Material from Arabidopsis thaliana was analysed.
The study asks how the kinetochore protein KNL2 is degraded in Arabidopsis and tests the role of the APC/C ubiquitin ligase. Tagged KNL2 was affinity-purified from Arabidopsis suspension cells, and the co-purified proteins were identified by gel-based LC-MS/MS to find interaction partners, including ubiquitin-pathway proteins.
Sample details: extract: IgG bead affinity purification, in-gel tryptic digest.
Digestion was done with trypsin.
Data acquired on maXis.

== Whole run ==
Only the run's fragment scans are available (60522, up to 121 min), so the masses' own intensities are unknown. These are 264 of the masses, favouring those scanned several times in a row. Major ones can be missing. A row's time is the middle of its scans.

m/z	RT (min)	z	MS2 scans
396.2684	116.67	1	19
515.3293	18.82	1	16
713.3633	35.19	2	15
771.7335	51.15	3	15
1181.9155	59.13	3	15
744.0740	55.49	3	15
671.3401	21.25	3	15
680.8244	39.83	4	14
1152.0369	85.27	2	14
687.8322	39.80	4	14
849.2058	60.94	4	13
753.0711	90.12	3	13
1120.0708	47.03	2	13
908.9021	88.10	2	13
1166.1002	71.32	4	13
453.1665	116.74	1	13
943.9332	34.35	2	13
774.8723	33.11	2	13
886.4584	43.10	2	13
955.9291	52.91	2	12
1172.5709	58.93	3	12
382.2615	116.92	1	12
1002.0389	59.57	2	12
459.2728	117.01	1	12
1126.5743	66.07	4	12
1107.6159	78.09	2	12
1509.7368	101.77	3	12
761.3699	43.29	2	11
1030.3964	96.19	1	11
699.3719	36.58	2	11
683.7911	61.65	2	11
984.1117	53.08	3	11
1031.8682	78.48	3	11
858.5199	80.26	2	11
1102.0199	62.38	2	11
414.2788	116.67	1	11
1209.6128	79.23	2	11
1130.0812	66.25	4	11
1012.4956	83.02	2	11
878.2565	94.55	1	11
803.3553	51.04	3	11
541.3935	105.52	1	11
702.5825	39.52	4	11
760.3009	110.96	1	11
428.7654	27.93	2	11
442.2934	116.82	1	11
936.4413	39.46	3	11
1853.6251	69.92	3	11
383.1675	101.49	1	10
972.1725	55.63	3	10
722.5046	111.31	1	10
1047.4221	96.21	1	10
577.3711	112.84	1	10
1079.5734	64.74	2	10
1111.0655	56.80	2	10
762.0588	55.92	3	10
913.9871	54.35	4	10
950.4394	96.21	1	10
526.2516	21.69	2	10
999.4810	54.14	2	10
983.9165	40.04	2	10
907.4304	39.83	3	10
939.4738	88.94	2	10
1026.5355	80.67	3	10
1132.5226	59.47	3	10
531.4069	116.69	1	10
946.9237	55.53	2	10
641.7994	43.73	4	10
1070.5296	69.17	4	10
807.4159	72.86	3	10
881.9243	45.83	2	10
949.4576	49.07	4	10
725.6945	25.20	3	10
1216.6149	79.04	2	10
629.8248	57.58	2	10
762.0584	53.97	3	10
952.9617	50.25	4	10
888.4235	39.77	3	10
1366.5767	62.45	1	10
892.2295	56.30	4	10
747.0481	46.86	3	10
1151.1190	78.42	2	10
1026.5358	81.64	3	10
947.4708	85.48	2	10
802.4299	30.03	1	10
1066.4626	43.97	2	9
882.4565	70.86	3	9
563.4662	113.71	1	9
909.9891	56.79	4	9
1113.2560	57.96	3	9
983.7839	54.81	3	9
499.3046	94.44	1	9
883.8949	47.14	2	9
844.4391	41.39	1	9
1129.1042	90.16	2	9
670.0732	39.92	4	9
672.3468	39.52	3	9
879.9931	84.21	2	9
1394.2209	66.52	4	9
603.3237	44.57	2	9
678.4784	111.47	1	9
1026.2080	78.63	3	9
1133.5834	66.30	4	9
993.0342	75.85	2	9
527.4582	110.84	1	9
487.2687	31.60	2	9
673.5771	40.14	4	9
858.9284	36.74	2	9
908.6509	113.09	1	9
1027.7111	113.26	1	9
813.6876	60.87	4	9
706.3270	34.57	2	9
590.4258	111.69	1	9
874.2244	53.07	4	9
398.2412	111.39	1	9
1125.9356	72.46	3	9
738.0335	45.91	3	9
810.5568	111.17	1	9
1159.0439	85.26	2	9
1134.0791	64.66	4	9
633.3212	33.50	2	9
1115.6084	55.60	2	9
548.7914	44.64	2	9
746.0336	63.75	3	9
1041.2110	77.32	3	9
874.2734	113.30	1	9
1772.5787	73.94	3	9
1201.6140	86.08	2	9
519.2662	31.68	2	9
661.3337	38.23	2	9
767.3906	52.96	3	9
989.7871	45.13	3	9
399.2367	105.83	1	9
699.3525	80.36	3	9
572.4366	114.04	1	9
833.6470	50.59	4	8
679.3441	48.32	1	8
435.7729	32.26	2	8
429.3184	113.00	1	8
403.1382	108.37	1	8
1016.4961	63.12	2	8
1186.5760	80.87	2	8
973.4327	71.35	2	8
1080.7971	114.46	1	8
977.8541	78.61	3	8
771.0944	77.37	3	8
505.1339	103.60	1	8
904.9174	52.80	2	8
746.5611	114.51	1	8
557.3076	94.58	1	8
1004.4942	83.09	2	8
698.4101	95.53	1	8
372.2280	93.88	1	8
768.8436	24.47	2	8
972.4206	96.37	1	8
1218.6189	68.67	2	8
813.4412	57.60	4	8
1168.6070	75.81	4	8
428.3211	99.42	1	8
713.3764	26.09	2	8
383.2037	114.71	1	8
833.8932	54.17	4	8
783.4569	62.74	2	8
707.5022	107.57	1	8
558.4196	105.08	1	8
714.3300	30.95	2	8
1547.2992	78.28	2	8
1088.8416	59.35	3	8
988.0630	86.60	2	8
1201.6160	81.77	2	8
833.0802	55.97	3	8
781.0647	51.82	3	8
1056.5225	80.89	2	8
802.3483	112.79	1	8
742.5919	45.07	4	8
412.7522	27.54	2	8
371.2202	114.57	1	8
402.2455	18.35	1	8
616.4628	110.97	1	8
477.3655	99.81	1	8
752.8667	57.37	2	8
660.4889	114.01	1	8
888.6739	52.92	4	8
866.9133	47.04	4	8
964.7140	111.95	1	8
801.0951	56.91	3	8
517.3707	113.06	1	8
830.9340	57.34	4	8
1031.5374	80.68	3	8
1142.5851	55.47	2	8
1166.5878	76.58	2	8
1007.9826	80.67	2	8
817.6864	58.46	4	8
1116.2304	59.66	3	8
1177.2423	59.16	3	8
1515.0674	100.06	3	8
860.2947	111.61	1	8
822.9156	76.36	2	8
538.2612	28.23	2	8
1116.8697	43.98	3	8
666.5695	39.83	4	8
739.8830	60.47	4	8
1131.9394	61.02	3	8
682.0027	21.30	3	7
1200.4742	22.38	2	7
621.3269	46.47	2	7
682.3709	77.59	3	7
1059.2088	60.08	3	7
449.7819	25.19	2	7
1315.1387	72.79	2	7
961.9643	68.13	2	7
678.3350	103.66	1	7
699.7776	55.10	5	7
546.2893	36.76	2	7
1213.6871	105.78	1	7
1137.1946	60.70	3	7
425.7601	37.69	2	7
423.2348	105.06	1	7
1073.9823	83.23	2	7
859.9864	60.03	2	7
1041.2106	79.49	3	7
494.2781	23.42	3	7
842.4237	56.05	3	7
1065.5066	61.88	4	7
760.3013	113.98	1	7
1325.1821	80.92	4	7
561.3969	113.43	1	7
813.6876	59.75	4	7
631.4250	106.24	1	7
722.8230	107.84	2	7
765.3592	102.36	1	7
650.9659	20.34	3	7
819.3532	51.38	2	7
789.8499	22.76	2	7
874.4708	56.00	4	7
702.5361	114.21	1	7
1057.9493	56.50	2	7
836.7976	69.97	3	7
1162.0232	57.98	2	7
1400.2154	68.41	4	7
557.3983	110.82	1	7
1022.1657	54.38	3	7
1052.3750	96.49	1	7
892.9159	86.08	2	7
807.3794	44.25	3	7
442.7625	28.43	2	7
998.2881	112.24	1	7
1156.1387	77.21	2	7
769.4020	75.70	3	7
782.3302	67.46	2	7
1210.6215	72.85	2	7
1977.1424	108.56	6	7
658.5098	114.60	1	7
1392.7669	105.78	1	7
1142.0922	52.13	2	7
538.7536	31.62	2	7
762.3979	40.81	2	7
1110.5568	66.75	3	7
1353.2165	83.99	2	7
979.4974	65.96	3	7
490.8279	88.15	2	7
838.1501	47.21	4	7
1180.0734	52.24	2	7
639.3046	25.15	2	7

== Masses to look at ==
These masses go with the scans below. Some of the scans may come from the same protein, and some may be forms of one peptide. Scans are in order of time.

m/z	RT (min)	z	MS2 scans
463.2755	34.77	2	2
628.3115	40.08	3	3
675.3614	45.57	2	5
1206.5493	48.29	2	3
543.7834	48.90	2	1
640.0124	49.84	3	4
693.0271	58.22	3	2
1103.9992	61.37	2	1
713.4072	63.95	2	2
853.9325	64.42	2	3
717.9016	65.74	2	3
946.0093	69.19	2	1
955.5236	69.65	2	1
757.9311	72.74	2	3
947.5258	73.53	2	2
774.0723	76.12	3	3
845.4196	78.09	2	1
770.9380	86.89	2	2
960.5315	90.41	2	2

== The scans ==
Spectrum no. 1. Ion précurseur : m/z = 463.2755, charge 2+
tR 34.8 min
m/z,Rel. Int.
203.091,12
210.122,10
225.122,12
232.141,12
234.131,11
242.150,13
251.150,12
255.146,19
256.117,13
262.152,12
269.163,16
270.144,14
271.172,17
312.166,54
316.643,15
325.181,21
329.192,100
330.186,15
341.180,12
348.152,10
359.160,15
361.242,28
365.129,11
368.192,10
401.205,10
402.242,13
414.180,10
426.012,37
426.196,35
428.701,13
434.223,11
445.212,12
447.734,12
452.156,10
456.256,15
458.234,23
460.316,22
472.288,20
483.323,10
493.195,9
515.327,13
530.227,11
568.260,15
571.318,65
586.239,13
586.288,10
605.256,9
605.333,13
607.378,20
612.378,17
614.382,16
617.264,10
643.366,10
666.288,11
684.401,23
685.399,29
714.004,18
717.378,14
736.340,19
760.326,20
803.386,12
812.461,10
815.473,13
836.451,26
Proposed sequence: LQLLEPGR, near certain, 99%
From: Protein VAC14 homolog (VAC14, Q9ZU97)
Ions assigned: {"232.141": "y2", "329.192": "y3", "458.234": "y4", "571.318": "y5", "684.401": "y6", "812.461": "y7", "242.150": "b2", "312.166": "y3-NH3", "225.122": "b2-NH3"}

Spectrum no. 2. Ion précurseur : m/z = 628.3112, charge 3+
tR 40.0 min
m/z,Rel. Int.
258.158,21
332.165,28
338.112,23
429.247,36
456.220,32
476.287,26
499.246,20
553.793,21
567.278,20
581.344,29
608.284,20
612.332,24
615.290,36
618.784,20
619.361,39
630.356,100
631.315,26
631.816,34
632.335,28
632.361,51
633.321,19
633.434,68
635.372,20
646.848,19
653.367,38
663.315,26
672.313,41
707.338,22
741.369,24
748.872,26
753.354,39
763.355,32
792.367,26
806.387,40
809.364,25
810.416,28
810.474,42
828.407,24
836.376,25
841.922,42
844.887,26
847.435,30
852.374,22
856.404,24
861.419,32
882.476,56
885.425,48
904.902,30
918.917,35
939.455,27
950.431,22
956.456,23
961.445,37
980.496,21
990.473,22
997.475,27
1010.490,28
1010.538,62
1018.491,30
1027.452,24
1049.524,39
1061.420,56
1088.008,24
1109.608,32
Proposed sequence: LSADSDANVQSAAHLLDR, near certain, 99%
From: Protein VAC14 homolog (VAC14, Q9ZU97)
Ions assigned: {"653.367": "y5", "882.476": "y8", "1010.538": "y9", "1109.608": "y10", "612.332": "y11++", "748.872": "y14++", "806.387": "y15++", "841.922": "y16++", "885.425": "y17++", "635.372": "y5-H2O"}

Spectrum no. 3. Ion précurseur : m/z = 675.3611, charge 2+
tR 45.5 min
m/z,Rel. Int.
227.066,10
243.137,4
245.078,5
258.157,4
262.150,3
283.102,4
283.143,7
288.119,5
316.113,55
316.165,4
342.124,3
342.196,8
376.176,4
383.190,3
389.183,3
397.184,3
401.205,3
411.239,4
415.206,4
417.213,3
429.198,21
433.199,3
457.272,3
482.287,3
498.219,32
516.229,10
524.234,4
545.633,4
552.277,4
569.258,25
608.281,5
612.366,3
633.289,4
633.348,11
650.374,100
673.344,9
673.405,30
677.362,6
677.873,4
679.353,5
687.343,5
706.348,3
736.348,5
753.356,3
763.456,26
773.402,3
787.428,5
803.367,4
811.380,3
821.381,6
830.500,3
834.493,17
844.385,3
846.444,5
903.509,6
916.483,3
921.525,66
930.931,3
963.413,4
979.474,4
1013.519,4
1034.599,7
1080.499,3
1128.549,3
Proposed sequence: [+42.0106]-SDALSAIPAAVHR, near certain, 99%
From: Protein VAC14 homolog (VAC14, Q9ZU97)
Ions assigned: {"482.287": "y4", "650.374": "y6", "763.456": "y7", "834.493": "y8", "921.525": "y9", "1034.599": "y10", "245.078": "b2", "316.113": "b3", "429.198": "b4", "516.229": "b5", "633.348": "y6-NH3", "903.509": "y9-H2O", "227.066": "b2-H2O", "498.219": "b5-H2O", "569.258": "b6-H2O", "288.119": "a3", "401.205": "a4"}

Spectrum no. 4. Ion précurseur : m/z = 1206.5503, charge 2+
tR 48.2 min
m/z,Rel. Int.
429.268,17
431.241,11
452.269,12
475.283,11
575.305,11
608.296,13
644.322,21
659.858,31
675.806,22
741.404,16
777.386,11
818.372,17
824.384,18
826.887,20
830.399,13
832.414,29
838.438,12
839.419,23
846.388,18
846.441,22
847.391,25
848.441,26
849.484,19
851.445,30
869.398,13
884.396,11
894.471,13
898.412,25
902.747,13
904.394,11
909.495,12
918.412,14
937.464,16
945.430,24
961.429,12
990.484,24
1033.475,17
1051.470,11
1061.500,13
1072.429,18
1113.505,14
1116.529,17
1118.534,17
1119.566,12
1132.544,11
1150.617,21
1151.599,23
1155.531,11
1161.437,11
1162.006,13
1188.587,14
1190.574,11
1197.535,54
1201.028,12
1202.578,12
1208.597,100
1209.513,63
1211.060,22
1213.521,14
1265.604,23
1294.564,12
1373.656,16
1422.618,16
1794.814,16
Proposed sequence: IVAASSDWDSDFQSADQNLSQK, very likely, 90%
From: Uncharacterized protein AT4g20720 (F21C20.70, Q9SVH5)
Ions assigned: {"475.283": "y4", "832.414": "y7", "990.484": "y9", "1118.534": "y10", "1265.604": "y11", "644.322": "b7", "830.399": "b8", "945.430": "b9", "1294.564": "b12", "1422.618": "b13", "1197.535": "p-H2O++"}

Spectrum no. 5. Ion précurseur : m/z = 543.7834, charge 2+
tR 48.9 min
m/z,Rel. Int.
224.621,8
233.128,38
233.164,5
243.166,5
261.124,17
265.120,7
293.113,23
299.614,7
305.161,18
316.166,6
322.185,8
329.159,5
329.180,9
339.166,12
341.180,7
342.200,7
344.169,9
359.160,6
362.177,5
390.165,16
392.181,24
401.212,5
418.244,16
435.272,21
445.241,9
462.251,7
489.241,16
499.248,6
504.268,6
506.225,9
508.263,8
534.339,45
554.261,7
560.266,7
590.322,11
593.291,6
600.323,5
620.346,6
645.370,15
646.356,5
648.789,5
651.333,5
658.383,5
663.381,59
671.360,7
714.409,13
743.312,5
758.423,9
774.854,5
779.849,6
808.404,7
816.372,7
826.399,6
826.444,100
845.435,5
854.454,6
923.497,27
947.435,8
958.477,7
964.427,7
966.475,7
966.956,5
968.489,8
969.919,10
Proposed sequence: YPYEVLFR, near certain, 99%
From: Vacuolar protein sorting-associated protein 52 A (VPS52, Q94KD3) (or a close relative)
Ions assigned: {"322.185": "y2", "435.272": "y3", "534.339": "y4", "663.381": "y5", "826.444": "y6", "923.497": "y7", "462.251": "y7++", "261.124": "b2", "305.161": "y2-NH3", "418.244": "y3-NH3", "645.370": "y5-H2O", "646.356": "y5-NH3", "233.128": "a2", "265.120": "internal-YE-CO", "293.113": "internal-YE", "342.200": "internal-EVL", "390.165": "internal-PYE", "392.181": "internal-YEV"}

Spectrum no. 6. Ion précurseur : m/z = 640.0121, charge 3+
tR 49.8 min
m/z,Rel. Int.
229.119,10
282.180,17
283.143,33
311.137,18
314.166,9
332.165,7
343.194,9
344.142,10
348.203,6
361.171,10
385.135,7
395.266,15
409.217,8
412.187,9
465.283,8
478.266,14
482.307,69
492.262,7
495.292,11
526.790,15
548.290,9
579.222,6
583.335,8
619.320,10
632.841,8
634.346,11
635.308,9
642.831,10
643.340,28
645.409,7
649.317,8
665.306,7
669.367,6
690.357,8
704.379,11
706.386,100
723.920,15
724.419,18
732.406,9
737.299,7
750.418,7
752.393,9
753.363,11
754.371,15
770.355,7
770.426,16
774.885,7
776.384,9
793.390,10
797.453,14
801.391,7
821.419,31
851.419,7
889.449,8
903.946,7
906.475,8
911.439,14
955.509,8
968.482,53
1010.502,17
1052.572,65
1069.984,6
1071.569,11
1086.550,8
Proposed sequence: DIDQPALIPHIAEASSLK, very likely, 90%
From: Vacuolar protein sorting-associated protein 52 A (VPS52, Q94KD3)
Ions assigned: {"634.346": "y6", "955.509": "y9", "478.266": "y9++", "1052.572": "y10", "526.790": "y10++", "583.335": "y11++", "723.920": "y14++", "229.119": "b2", "344.142": "b3", "753.363": "b7", "821.419": "b16-NH3++", "282.180": "internal-PAL", "348.203": "internal-IPH", "395.266": "internal-PALI", "619.320": "internal-PHIAEA", "724.419": "y14++ M+1"}

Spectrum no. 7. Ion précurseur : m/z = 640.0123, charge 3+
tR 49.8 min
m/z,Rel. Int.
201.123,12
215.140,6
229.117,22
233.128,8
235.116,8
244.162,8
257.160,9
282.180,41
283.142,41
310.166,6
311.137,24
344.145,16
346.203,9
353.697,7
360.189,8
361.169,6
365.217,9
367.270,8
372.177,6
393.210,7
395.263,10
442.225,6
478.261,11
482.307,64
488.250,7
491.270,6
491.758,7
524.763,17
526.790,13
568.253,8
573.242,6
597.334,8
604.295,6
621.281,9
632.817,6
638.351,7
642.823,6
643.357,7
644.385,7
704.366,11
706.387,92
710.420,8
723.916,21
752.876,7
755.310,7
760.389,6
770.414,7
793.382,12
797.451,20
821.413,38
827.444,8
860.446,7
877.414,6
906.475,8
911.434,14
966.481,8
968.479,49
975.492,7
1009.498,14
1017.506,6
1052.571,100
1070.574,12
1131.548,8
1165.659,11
Same precursor as scan 6 and at about the same time. The peaks in common include that scan's b2, b3, y9++, y10, y10++ and y14++.
Proposed sequence: DIDQPALIPHIAEASSLK, very likely, 90%
From: Vacuolar protein sorting-associated protein 52 A (VPS52, Q94KD3)
Ions assigned: {"478.261": "y9++", "1052.571": "y10", "526.790": "y10++", "1165.659": "y11", "723.916": "y14++", "229.117": "b2", "344.145": "b3", "821.413": "b16-NH3++", "201.123": "a2", "282.180": "internal-PAL", "395.263": "internal-PALI"}

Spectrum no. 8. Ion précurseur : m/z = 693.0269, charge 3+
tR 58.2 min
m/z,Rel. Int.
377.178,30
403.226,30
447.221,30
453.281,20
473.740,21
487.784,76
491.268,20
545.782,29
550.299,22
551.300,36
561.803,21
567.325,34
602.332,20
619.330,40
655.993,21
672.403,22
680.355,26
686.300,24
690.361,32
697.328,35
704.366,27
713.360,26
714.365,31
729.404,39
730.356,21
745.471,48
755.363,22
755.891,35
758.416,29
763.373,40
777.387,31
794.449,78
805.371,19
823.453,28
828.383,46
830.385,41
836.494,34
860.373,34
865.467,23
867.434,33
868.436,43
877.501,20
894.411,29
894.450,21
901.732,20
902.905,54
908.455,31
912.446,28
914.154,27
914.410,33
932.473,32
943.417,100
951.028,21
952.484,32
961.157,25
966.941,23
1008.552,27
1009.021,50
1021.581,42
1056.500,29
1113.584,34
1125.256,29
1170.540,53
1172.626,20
Proposed sequence: KNPLNLGGINLDDYFVER, near certain, 99%
From: Uncharacterized protein AT4g20720 (F21C20.70, Q9SVH5)
Ions assigned: {"403.226": "y3", "550.299": "y4", "713.360": "y5", "828.383": "y6", "943.417": "y7", "1056.500": "y8", "1170.540": "y9", "453.281": "b4", "567.325": "b5", "794.449": "b8", "1021.581": "b10"}

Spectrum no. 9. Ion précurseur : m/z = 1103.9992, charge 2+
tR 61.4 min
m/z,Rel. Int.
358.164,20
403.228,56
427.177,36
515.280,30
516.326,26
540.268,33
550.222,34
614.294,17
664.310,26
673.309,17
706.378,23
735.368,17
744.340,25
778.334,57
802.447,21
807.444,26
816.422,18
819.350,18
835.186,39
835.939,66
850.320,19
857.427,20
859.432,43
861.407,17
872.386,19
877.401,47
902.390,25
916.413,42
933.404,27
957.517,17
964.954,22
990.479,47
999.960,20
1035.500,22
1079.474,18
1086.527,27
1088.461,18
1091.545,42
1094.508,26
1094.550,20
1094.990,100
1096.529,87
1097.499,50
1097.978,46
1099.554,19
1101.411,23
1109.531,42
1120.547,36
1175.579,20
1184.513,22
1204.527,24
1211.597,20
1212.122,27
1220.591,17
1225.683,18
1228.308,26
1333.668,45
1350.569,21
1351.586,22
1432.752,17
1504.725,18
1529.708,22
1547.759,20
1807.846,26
Proposed sequence: [+42.0106]-SDISIDALGQTMGDFSNHEK, very likely, 90%
From: Vacuolar protein sorting-associated protein 52 A (VPS52, Q94KD3)
Ions assigned: {"614.294": "y5", "933.404": "y8", "1350.569": "y12", "358.164": "b3", "673.309": "b6", "744.340": "b7", "857.427": "b8", "916.413": "y17-H2O++", "427.177": "b4-H2O", "540.268": "b5-H2O", "1094.990": "p-H2O++"}

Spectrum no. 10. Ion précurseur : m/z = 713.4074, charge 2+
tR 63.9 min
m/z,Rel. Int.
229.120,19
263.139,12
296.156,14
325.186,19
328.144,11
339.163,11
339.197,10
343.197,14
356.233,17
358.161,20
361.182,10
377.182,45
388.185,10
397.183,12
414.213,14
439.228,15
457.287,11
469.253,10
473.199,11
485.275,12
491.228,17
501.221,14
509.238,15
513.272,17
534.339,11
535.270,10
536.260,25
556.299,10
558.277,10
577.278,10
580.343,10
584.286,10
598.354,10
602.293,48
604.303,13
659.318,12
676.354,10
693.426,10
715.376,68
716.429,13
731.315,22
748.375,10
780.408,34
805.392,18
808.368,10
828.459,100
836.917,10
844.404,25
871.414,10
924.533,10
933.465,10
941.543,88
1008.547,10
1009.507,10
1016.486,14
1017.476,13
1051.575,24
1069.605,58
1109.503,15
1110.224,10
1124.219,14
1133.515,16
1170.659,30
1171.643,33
Proposed sequence: AALTQLLLYYTR, near certain, 99%
From: Vacuolar protein sorting-associated protein 52 A (VPS52, Q94KD3)
Ions assigned: {"439.228": "y3", "602.293": "y4", "715.376": "y5", "828.459": "y6", "941.543": "y7", "1069.605": "y8", "1170.659": "y9", "485.275": "b5", "598.354": "b6", "584.286": "y4-H2O", "339.197": "b4-H2O", "580.343": "b6-H2O", "693.426": "b7-H2O", "325.186": "internal-LTQ-H2O", "343.197": "internal-LTQ"}

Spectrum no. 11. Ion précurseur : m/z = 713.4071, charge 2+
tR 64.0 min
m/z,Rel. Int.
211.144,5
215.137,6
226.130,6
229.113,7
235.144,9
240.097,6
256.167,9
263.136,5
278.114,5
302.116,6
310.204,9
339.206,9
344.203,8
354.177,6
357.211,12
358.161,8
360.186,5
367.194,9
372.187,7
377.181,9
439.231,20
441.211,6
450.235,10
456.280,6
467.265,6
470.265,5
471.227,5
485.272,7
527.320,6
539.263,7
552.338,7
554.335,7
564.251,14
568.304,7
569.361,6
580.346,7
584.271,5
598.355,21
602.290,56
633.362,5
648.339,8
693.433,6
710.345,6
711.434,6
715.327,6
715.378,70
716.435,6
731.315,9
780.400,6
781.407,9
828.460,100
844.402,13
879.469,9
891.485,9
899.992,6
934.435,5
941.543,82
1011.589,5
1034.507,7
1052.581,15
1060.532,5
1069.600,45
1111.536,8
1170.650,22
Same precursor as scan 10 and at about the same time. Shared peaks include that scan's b6, y3, y4, y5, y6, y7, y8 and y9.
Proposed sequence: AALTQLLLYYTR, near certain, 99%
From: Vacuolar protein sorting-associated protein 52 A (VPS52, Q94KD3)
Ions assigned: {"439.231": "y3", "602.290": "y4", "715.378": "y5", "828.460": "y6", "941.543": "y7", "1069.600": "y8", "1170.650": "y9", "256.167": "b3", "357.211": "b4", "485.272": "b5", "598.355": "b6", "711.434": "b7", "584.271": "y4-H2O", "1052.581": "y8-NH3", "633.362": "y10-H2O++", "339.206": "b4-H2O", "467.265": "b5-H2O", "580.346": "b6-H2O", "693.433": "b7-H2O", "215.137": "internal-LT", "456.280": "internal-LTQL"}

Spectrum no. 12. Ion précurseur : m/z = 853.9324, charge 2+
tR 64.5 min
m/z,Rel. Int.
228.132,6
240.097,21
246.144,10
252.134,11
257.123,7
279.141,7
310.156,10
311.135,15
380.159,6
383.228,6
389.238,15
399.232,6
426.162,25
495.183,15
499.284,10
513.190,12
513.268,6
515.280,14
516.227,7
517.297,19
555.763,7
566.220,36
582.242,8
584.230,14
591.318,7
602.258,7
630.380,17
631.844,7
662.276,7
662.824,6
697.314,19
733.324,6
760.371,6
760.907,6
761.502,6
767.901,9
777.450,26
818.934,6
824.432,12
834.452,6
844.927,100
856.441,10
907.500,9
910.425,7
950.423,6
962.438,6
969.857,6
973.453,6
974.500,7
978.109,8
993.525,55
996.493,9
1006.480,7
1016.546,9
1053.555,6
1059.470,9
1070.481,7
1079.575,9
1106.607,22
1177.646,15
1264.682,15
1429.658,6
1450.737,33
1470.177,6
Proposed sequence: QQADSALSEFLQEIK, near certain, 99%
From: Protein VAC14 homolog (VAC14, Q9ZU97)
Ions assigned: {"389.238": "y3", "517.297": "y4", "630.380": "y5", "777.450": "y6", "993.525": "y8", "1106.607": "y9", "1177.646": "y10", "1264.682": "y11", "1450.737": "y13", "257.123": "b2", "499.284": "y4-H2O", "240.097": "b2-NH3", "311.135": "b3-NH3", "426.162": "b4-NH3", "513.190": "b5-NH3", "584.230": "b6-NH3", "697.314": "b7-NH3", "1059.470": "b10-H2O", "1429.658": "b13-H2O", "844.927": "p-H2O++"}

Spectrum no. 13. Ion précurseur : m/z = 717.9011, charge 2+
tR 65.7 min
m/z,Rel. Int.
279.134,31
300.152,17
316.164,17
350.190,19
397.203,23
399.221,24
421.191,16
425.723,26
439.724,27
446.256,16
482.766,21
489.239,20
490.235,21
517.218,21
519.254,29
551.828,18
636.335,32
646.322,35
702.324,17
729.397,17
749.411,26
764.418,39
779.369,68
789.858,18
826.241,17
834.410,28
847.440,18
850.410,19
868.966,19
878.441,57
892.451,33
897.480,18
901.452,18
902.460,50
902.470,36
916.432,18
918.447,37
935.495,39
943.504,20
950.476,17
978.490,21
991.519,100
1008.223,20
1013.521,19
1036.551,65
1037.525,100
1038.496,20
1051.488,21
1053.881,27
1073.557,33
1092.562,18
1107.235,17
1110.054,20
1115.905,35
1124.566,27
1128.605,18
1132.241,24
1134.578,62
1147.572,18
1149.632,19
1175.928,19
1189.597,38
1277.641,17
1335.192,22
Proposed sequence: LTAITWINEFVK, very likely, 90%
From: Protein VAC14 homolog (VAC14, Q9ZU97)
Ions assigned: {"636.335": "y5", "749.411": "y6", "935.495": "y7", "1036.551": "y8", "1149.632": "y9"}

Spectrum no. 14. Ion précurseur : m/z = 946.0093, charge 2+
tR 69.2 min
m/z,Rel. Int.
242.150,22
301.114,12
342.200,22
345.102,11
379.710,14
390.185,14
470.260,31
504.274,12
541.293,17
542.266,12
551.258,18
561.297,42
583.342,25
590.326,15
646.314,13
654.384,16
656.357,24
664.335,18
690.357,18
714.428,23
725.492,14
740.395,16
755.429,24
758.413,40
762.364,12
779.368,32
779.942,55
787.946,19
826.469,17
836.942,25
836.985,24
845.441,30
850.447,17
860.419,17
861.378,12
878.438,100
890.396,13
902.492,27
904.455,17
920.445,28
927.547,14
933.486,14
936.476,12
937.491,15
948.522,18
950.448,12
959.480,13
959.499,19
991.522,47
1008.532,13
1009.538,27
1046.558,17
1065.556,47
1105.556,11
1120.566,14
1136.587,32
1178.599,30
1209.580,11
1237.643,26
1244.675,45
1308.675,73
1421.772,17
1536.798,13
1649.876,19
Proposed sequence: LQLDIATAYDLIGVETR, near certain, 99%
From: Vacuolar protein sorting-associated protein 52 A (VPS52, Q94KD3)
Ions assigned: {"504.274": "y4", "561.297": "y5", "902.492": "y8", "1065.556": "y9", "1136.587": "y10", "1237.643": "y11", "1308.675": "y12", "1421.772": "y13", "1536.798": "y14", "1649.876": "y15", "242.150": "b2", "470.260": "b4", "583.342": "b5", "654.384": "b6", "755.429": "b7", "826.469": "b8", "937.491": "p-NH3++", "342.200": "internal-LDI"}

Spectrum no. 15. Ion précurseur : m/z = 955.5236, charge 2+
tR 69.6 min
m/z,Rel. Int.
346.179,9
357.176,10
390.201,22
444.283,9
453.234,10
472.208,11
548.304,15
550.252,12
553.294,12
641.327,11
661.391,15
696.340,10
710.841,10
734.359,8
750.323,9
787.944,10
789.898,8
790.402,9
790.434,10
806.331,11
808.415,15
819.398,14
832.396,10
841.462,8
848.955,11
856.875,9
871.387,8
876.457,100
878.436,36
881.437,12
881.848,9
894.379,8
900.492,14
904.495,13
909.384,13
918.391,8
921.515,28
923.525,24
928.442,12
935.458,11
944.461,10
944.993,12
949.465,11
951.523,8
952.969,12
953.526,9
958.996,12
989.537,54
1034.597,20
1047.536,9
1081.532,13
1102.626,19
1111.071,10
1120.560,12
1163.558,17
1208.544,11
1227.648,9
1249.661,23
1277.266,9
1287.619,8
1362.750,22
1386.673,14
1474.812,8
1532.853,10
Proposed sequence: TLYGLLM[+15.9949]LLPQQSAAFK, very likely, 90%
From: Protein VAC14 homolog (VAC14, Q9ZU97)
Ions assigned: {"876.457": "y8", "989.537": "y9", "1102.626": "y10", "1249.661": "y11", "1362.750": "y12", "1532.853": "y14", "548.304": "b5", "661.391": "b6", "808.415": "b7", "921.515": "b8", "1034.597": "b9", "1474.812": "b13", "923.525": "p-CH4SO++"}

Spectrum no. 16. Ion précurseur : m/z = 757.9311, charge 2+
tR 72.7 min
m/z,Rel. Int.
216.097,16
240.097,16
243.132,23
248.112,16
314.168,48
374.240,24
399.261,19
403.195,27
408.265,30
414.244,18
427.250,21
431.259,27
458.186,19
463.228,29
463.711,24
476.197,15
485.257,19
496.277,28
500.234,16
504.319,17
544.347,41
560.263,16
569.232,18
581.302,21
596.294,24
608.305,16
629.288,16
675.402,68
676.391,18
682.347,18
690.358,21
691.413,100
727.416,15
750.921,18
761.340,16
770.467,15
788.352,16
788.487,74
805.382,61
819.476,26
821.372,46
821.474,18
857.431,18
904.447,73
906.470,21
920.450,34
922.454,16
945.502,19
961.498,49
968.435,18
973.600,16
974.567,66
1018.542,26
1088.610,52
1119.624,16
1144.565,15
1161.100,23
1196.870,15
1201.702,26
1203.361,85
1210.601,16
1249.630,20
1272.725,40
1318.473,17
Proposed sequence: IEALNWISTLLNK, near certain, 99%
From: Protein VAC14 homolog (VAC14, Q9ZU97)
Ions assigned: {"374.240": "y3", "675.402": "y6", "788.487": "y7", "974.567": "y8", "1088.610": "y9", "1201.702": "y10", "1272.725": "y11", "243.132": "b2", "314.168": "b3", "427.250": "b4", "770.467": "y7-H2O", "399.261": "a4"}

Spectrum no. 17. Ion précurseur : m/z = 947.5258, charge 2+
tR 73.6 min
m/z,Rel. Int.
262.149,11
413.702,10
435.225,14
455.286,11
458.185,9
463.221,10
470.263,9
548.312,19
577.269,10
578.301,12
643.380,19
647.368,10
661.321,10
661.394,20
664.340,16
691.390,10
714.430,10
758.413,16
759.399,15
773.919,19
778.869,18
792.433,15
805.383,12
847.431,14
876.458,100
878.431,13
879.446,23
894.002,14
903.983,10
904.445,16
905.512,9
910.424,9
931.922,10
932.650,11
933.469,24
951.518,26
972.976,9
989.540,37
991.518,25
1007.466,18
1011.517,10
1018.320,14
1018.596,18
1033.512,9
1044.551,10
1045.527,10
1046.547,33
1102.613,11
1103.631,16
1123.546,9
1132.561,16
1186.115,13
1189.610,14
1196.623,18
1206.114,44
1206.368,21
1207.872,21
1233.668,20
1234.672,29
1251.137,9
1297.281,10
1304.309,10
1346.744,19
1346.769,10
Against scan 15, the neutral mass is about 16.00 Da lighter. Recurring here: that scan's b5, b6, y8, y9 and y10. Moved by the same mass: that scan's b7 to 792.433, b8 to 905.512, b9 to 1018.596, y11 to 1233.668, y12 to 1346.744.
Proposed sequence: TLYGLLMLLPQQSAAFK, very likely, 90%
From: Protein VAC14 homolog (VAC14, Q9ZU97)
Ions assigned: {"876.458": "y8", "989.540": "y9", "1102.613": "y10", "1233.668": "y11", "1346.744": "y12", "435.225": "b4", "548.312": "b5", "661.394": "b6", "792.433": "b7", "905.512": "b8", "1018.596": "b9", "643.380": "b6-H2O", "1234.672": "y11 M+1"}

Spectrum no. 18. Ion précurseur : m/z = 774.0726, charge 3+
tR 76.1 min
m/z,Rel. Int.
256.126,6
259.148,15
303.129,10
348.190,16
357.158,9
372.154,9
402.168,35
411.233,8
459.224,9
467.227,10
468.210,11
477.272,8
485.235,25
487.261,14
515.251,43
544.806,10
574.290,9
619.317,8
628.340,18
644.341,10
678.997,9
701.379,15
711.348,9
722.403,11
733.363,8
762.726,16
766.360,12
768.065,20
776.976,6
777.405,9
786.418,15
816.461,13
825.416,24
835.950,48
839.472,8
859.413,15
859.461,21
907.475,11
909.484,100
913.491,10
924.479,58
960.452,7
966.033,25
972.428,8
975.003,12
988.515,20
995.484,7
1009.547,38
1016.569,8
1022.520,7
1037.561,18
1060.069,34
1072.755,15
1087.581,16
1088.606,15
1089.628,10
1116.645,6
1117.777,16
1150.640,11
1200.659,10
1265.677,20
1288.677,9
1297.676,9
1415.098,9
Proposed sequence: SNTSLFVEELLVEHFSDLIK, near certain, 99%
From: Vacuolar protein sorting-associated protein 52 A (VPS52, Q94KD3)
Ions assigned: {"722.403": "y6", "859.461": "y7", "988.515": "y8", "1087.581": "y9", "1200.659": "y10", "786.418": "y13++", "835.950": "y14++", "909.484": "y15++", "966.033": "y16++", "1009.547": "y17++", "1060.069": "y18++", "303.129": "b3", "777.405": "y13-H2O++", "372.154": "b4-H2O", "485.235": "b5-H2O", "768.065": "p-H2O+++", "348.190": "internal-SLF"}

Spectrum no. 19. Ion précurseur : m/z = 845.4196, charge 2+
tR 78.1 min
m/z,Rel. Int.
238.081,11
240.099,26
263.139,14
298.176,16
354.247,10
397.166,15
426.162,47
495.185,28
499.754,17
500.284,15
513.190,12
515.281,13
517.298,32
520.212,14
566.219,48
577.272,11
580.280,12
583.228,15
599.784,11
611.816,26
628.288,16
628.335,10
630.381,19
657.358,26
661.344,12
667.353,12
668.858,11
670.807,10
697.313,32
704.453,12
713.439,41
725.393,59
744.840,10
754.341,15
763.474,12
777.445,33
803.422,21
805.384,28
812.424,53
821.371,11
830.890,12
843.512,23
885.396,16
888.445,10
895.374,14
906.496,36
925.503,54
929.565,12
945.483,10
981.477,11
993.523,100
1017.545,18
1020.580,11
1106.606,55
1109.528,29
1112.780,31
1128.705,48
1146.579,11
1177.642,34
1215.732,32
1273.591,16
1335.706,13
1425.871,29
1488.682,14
Compared with scan 12, this peptide measures about 17.03 Da lighter. Shared peaks include scan 12's y4, y5, y6, y8, y9 and y10. Moved by the same mass: scan 12's b2 to 240.099.
Proposed sequence: [-17.0265]-QQADSALSEFLQEIK, near certain, 99%
From: Protein VAC14 homolog (VAC14, Q9ZU97)
Ions assigned: {"517.298": "y4", "630.381": "y5", "777.445": "y6", "906.496": "y7", "993.523": "y8", "1106.606": "y9", "1177.642": "y10", "240.099": "b2", "426.162": "b4", "513.190": "b5", "697.313": "b7", "495.185": "b5-H2O", "566.219": "b6-H2O", "895.374": "b9-H2O"}

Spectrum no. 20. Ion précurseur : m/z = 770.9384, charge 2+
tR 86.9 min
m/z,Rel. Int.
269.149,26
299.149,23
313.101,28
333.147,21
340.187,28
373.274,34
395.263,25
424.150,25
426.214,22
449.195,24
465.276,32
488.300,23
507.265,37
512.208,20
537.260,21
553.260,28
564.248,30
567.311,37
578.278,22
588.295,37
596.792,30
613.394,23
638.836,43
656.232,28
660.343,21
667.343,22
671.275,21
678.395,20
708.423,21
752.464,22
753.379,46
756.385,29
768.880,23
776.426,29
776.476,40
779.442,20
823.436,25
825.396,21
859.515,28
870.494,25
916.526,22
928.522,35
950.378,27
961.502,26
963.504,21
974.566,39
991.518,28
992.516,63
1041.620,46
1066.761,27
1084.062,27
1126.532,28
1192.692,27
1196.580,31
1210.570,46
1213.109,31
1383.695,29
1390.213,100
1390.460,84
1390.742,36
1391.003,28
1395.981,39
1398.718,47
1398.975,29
Proposed sequence: [+26.0157]-IEALNWISTLLNK, toss-up, 40%
From: Protein VAC14 homolog (VAC14, Q9ZU97), if the peptide is right
Ions assigned: {"974.566": "y8", "269.149": "b2", "340.187": "b3", "567.311": "b5"}

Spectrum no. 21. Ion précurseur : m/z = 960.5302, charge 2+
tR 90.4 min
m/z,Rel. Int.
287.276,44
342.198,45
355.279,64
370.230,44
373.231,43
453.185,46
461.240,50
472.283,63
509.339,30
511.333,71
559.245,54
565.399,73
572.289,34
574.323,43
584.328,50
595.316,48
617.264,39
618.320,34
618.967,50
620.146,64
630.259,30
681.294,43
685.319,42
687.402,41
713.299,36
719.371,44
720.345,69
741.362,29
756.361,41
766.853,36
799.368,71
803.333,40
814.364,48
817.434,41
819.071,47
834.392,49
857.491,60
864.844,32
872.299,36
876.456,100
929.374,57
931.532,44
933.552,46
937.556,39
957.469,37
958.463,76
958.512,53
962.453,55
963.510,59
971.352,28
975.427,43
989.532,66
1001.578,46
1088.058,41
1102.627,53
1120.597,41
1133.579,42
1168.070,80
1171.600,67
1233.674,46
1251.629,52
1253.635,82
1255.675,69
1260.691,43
Proposed sequence: [+26.0157]-TLYGLLMLLPQQSAAFK, toss-up, 40%
From: Protein VAC14 homolog (VAC14, Q9ZU97), if the peptide is right
Ions assigned: {"876.456": "y8", "989.532": "y9", "1102.627": "y10", "1233.674": "y11", "461.240": "b4", "574.323": "b5", "687.402": "b6", "931.532": "b8"}

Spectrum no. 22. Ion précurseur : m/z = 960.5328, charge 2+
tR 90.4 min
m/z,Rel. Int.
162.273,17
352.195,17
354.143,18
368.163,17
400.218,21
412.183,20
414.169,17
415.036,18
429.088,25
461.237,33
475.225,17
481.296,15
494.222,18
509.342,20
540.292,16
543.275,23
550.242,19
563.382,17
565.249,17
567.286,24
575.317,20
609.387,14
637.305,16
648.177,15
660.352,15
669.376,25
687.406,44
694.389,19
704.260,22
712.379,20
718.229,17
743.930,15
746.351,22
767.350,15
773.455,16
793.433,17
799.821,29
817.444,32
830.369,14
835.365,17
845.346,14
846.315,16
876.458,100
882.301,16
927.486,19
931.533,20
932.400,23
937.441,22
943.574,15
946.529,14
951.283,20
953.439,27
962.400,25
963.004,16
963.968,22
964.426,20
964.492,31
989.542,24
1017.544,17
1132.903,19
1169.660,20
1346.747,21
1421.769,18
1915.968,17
Proposed sequence: [+26.0157]-TLYGLLMLLPQQSAAFK, toss-up, 40%
From: Protein VAC14 homolog (VAC14, Q9ZU97), if the peptide is right
Ions assigned: {"876.458": "y8", "989.542": "y9", "1346.747": "y12", "461.237": "b4", "687.406": "b6", "931.533": "b8"}

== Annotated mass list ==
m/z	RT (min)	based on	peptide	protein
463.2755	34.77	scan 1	LQLLEPGR	VAC14
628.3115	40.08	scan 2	LSADSDANVQSAAHLLDR	VAC14
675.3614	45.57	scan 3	[+42.0106]-SDALSAIPAAVHR	VAC14
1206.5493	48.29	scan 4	IVAASSDWDSDFQSADQNLSQK	F21C20.70
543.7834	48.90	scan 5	YPYEVLFR	VPS52 (or a close relative)
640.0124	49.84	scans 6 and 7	DIDQPALIPHIAEASSLK	VPS52
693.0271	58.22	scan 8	KNPLNLGGINLDDYFVER	F21C20.70
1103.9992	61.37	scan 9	[+42.0106]-SDISIDALGQTMGDFSNHEK	VPS52
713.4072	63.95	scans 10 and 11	AALTQLLLYYTR	VPS52
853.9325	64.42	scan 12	QQADSALSEFLQEIK	VAC14
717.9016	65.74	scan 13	LTAITWINEFVK	VAC14
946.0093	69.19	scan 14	LQLDIATAYDLIGVETR	VPS52
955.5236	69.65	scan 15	TLYGLLM[+15.9949]LLPQQSAAFK	VAC14
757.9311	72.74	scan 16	IEALNWISTLLNK	VAC14
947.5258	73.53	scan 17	TLYGLLMLLPQQSAAFK	VAC14
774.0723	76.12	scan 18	SNTSLFVEELLVEHFSDLIK	VPS52
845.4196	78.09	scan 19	[-17.0265]-QQADSALSEFLQEIK	VAC14
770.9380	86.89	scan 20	[+26.0157]-IEALNWISTLLNK (only a guess)	VAC14, if the peptide is right
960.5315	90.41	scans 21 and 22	[+26.0157]-TLYGLLMLLPQQSAAFK (only a guess)	VAC14, if the peptide is right

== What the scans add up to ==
- Scans 1, 2, 3, 12, 13, 15, 16, 17 and 19: 7 peptides of Protein VAC14 homolog (VAC14, Q9ZU97). These scans cover residues 2-14, 140-157, 232-246, 273-284, 356-368, 569-576 and 583-599 of its 743 residues. Scans 20, 21 and 22 may belong here too.
- Scans 4 and 8: 2 peptides of Uncharacterized protein AT4g20720 (F21C20.70, Q9SVH5). These scans cover residues 191-208 and 416-437 of its 758 residues.
- Scans 5, 6, 7, 9, 10, 11, 14 and 18: 6 peptides of Vacuolar protein sorting-associated protein 52 A (VPS52, Q94KD3). These scans cover residues 2-21, 303-319, 349-374, 581-600 and 661-672 of its 707 residues. 1 of the peptides could also come from a close relative.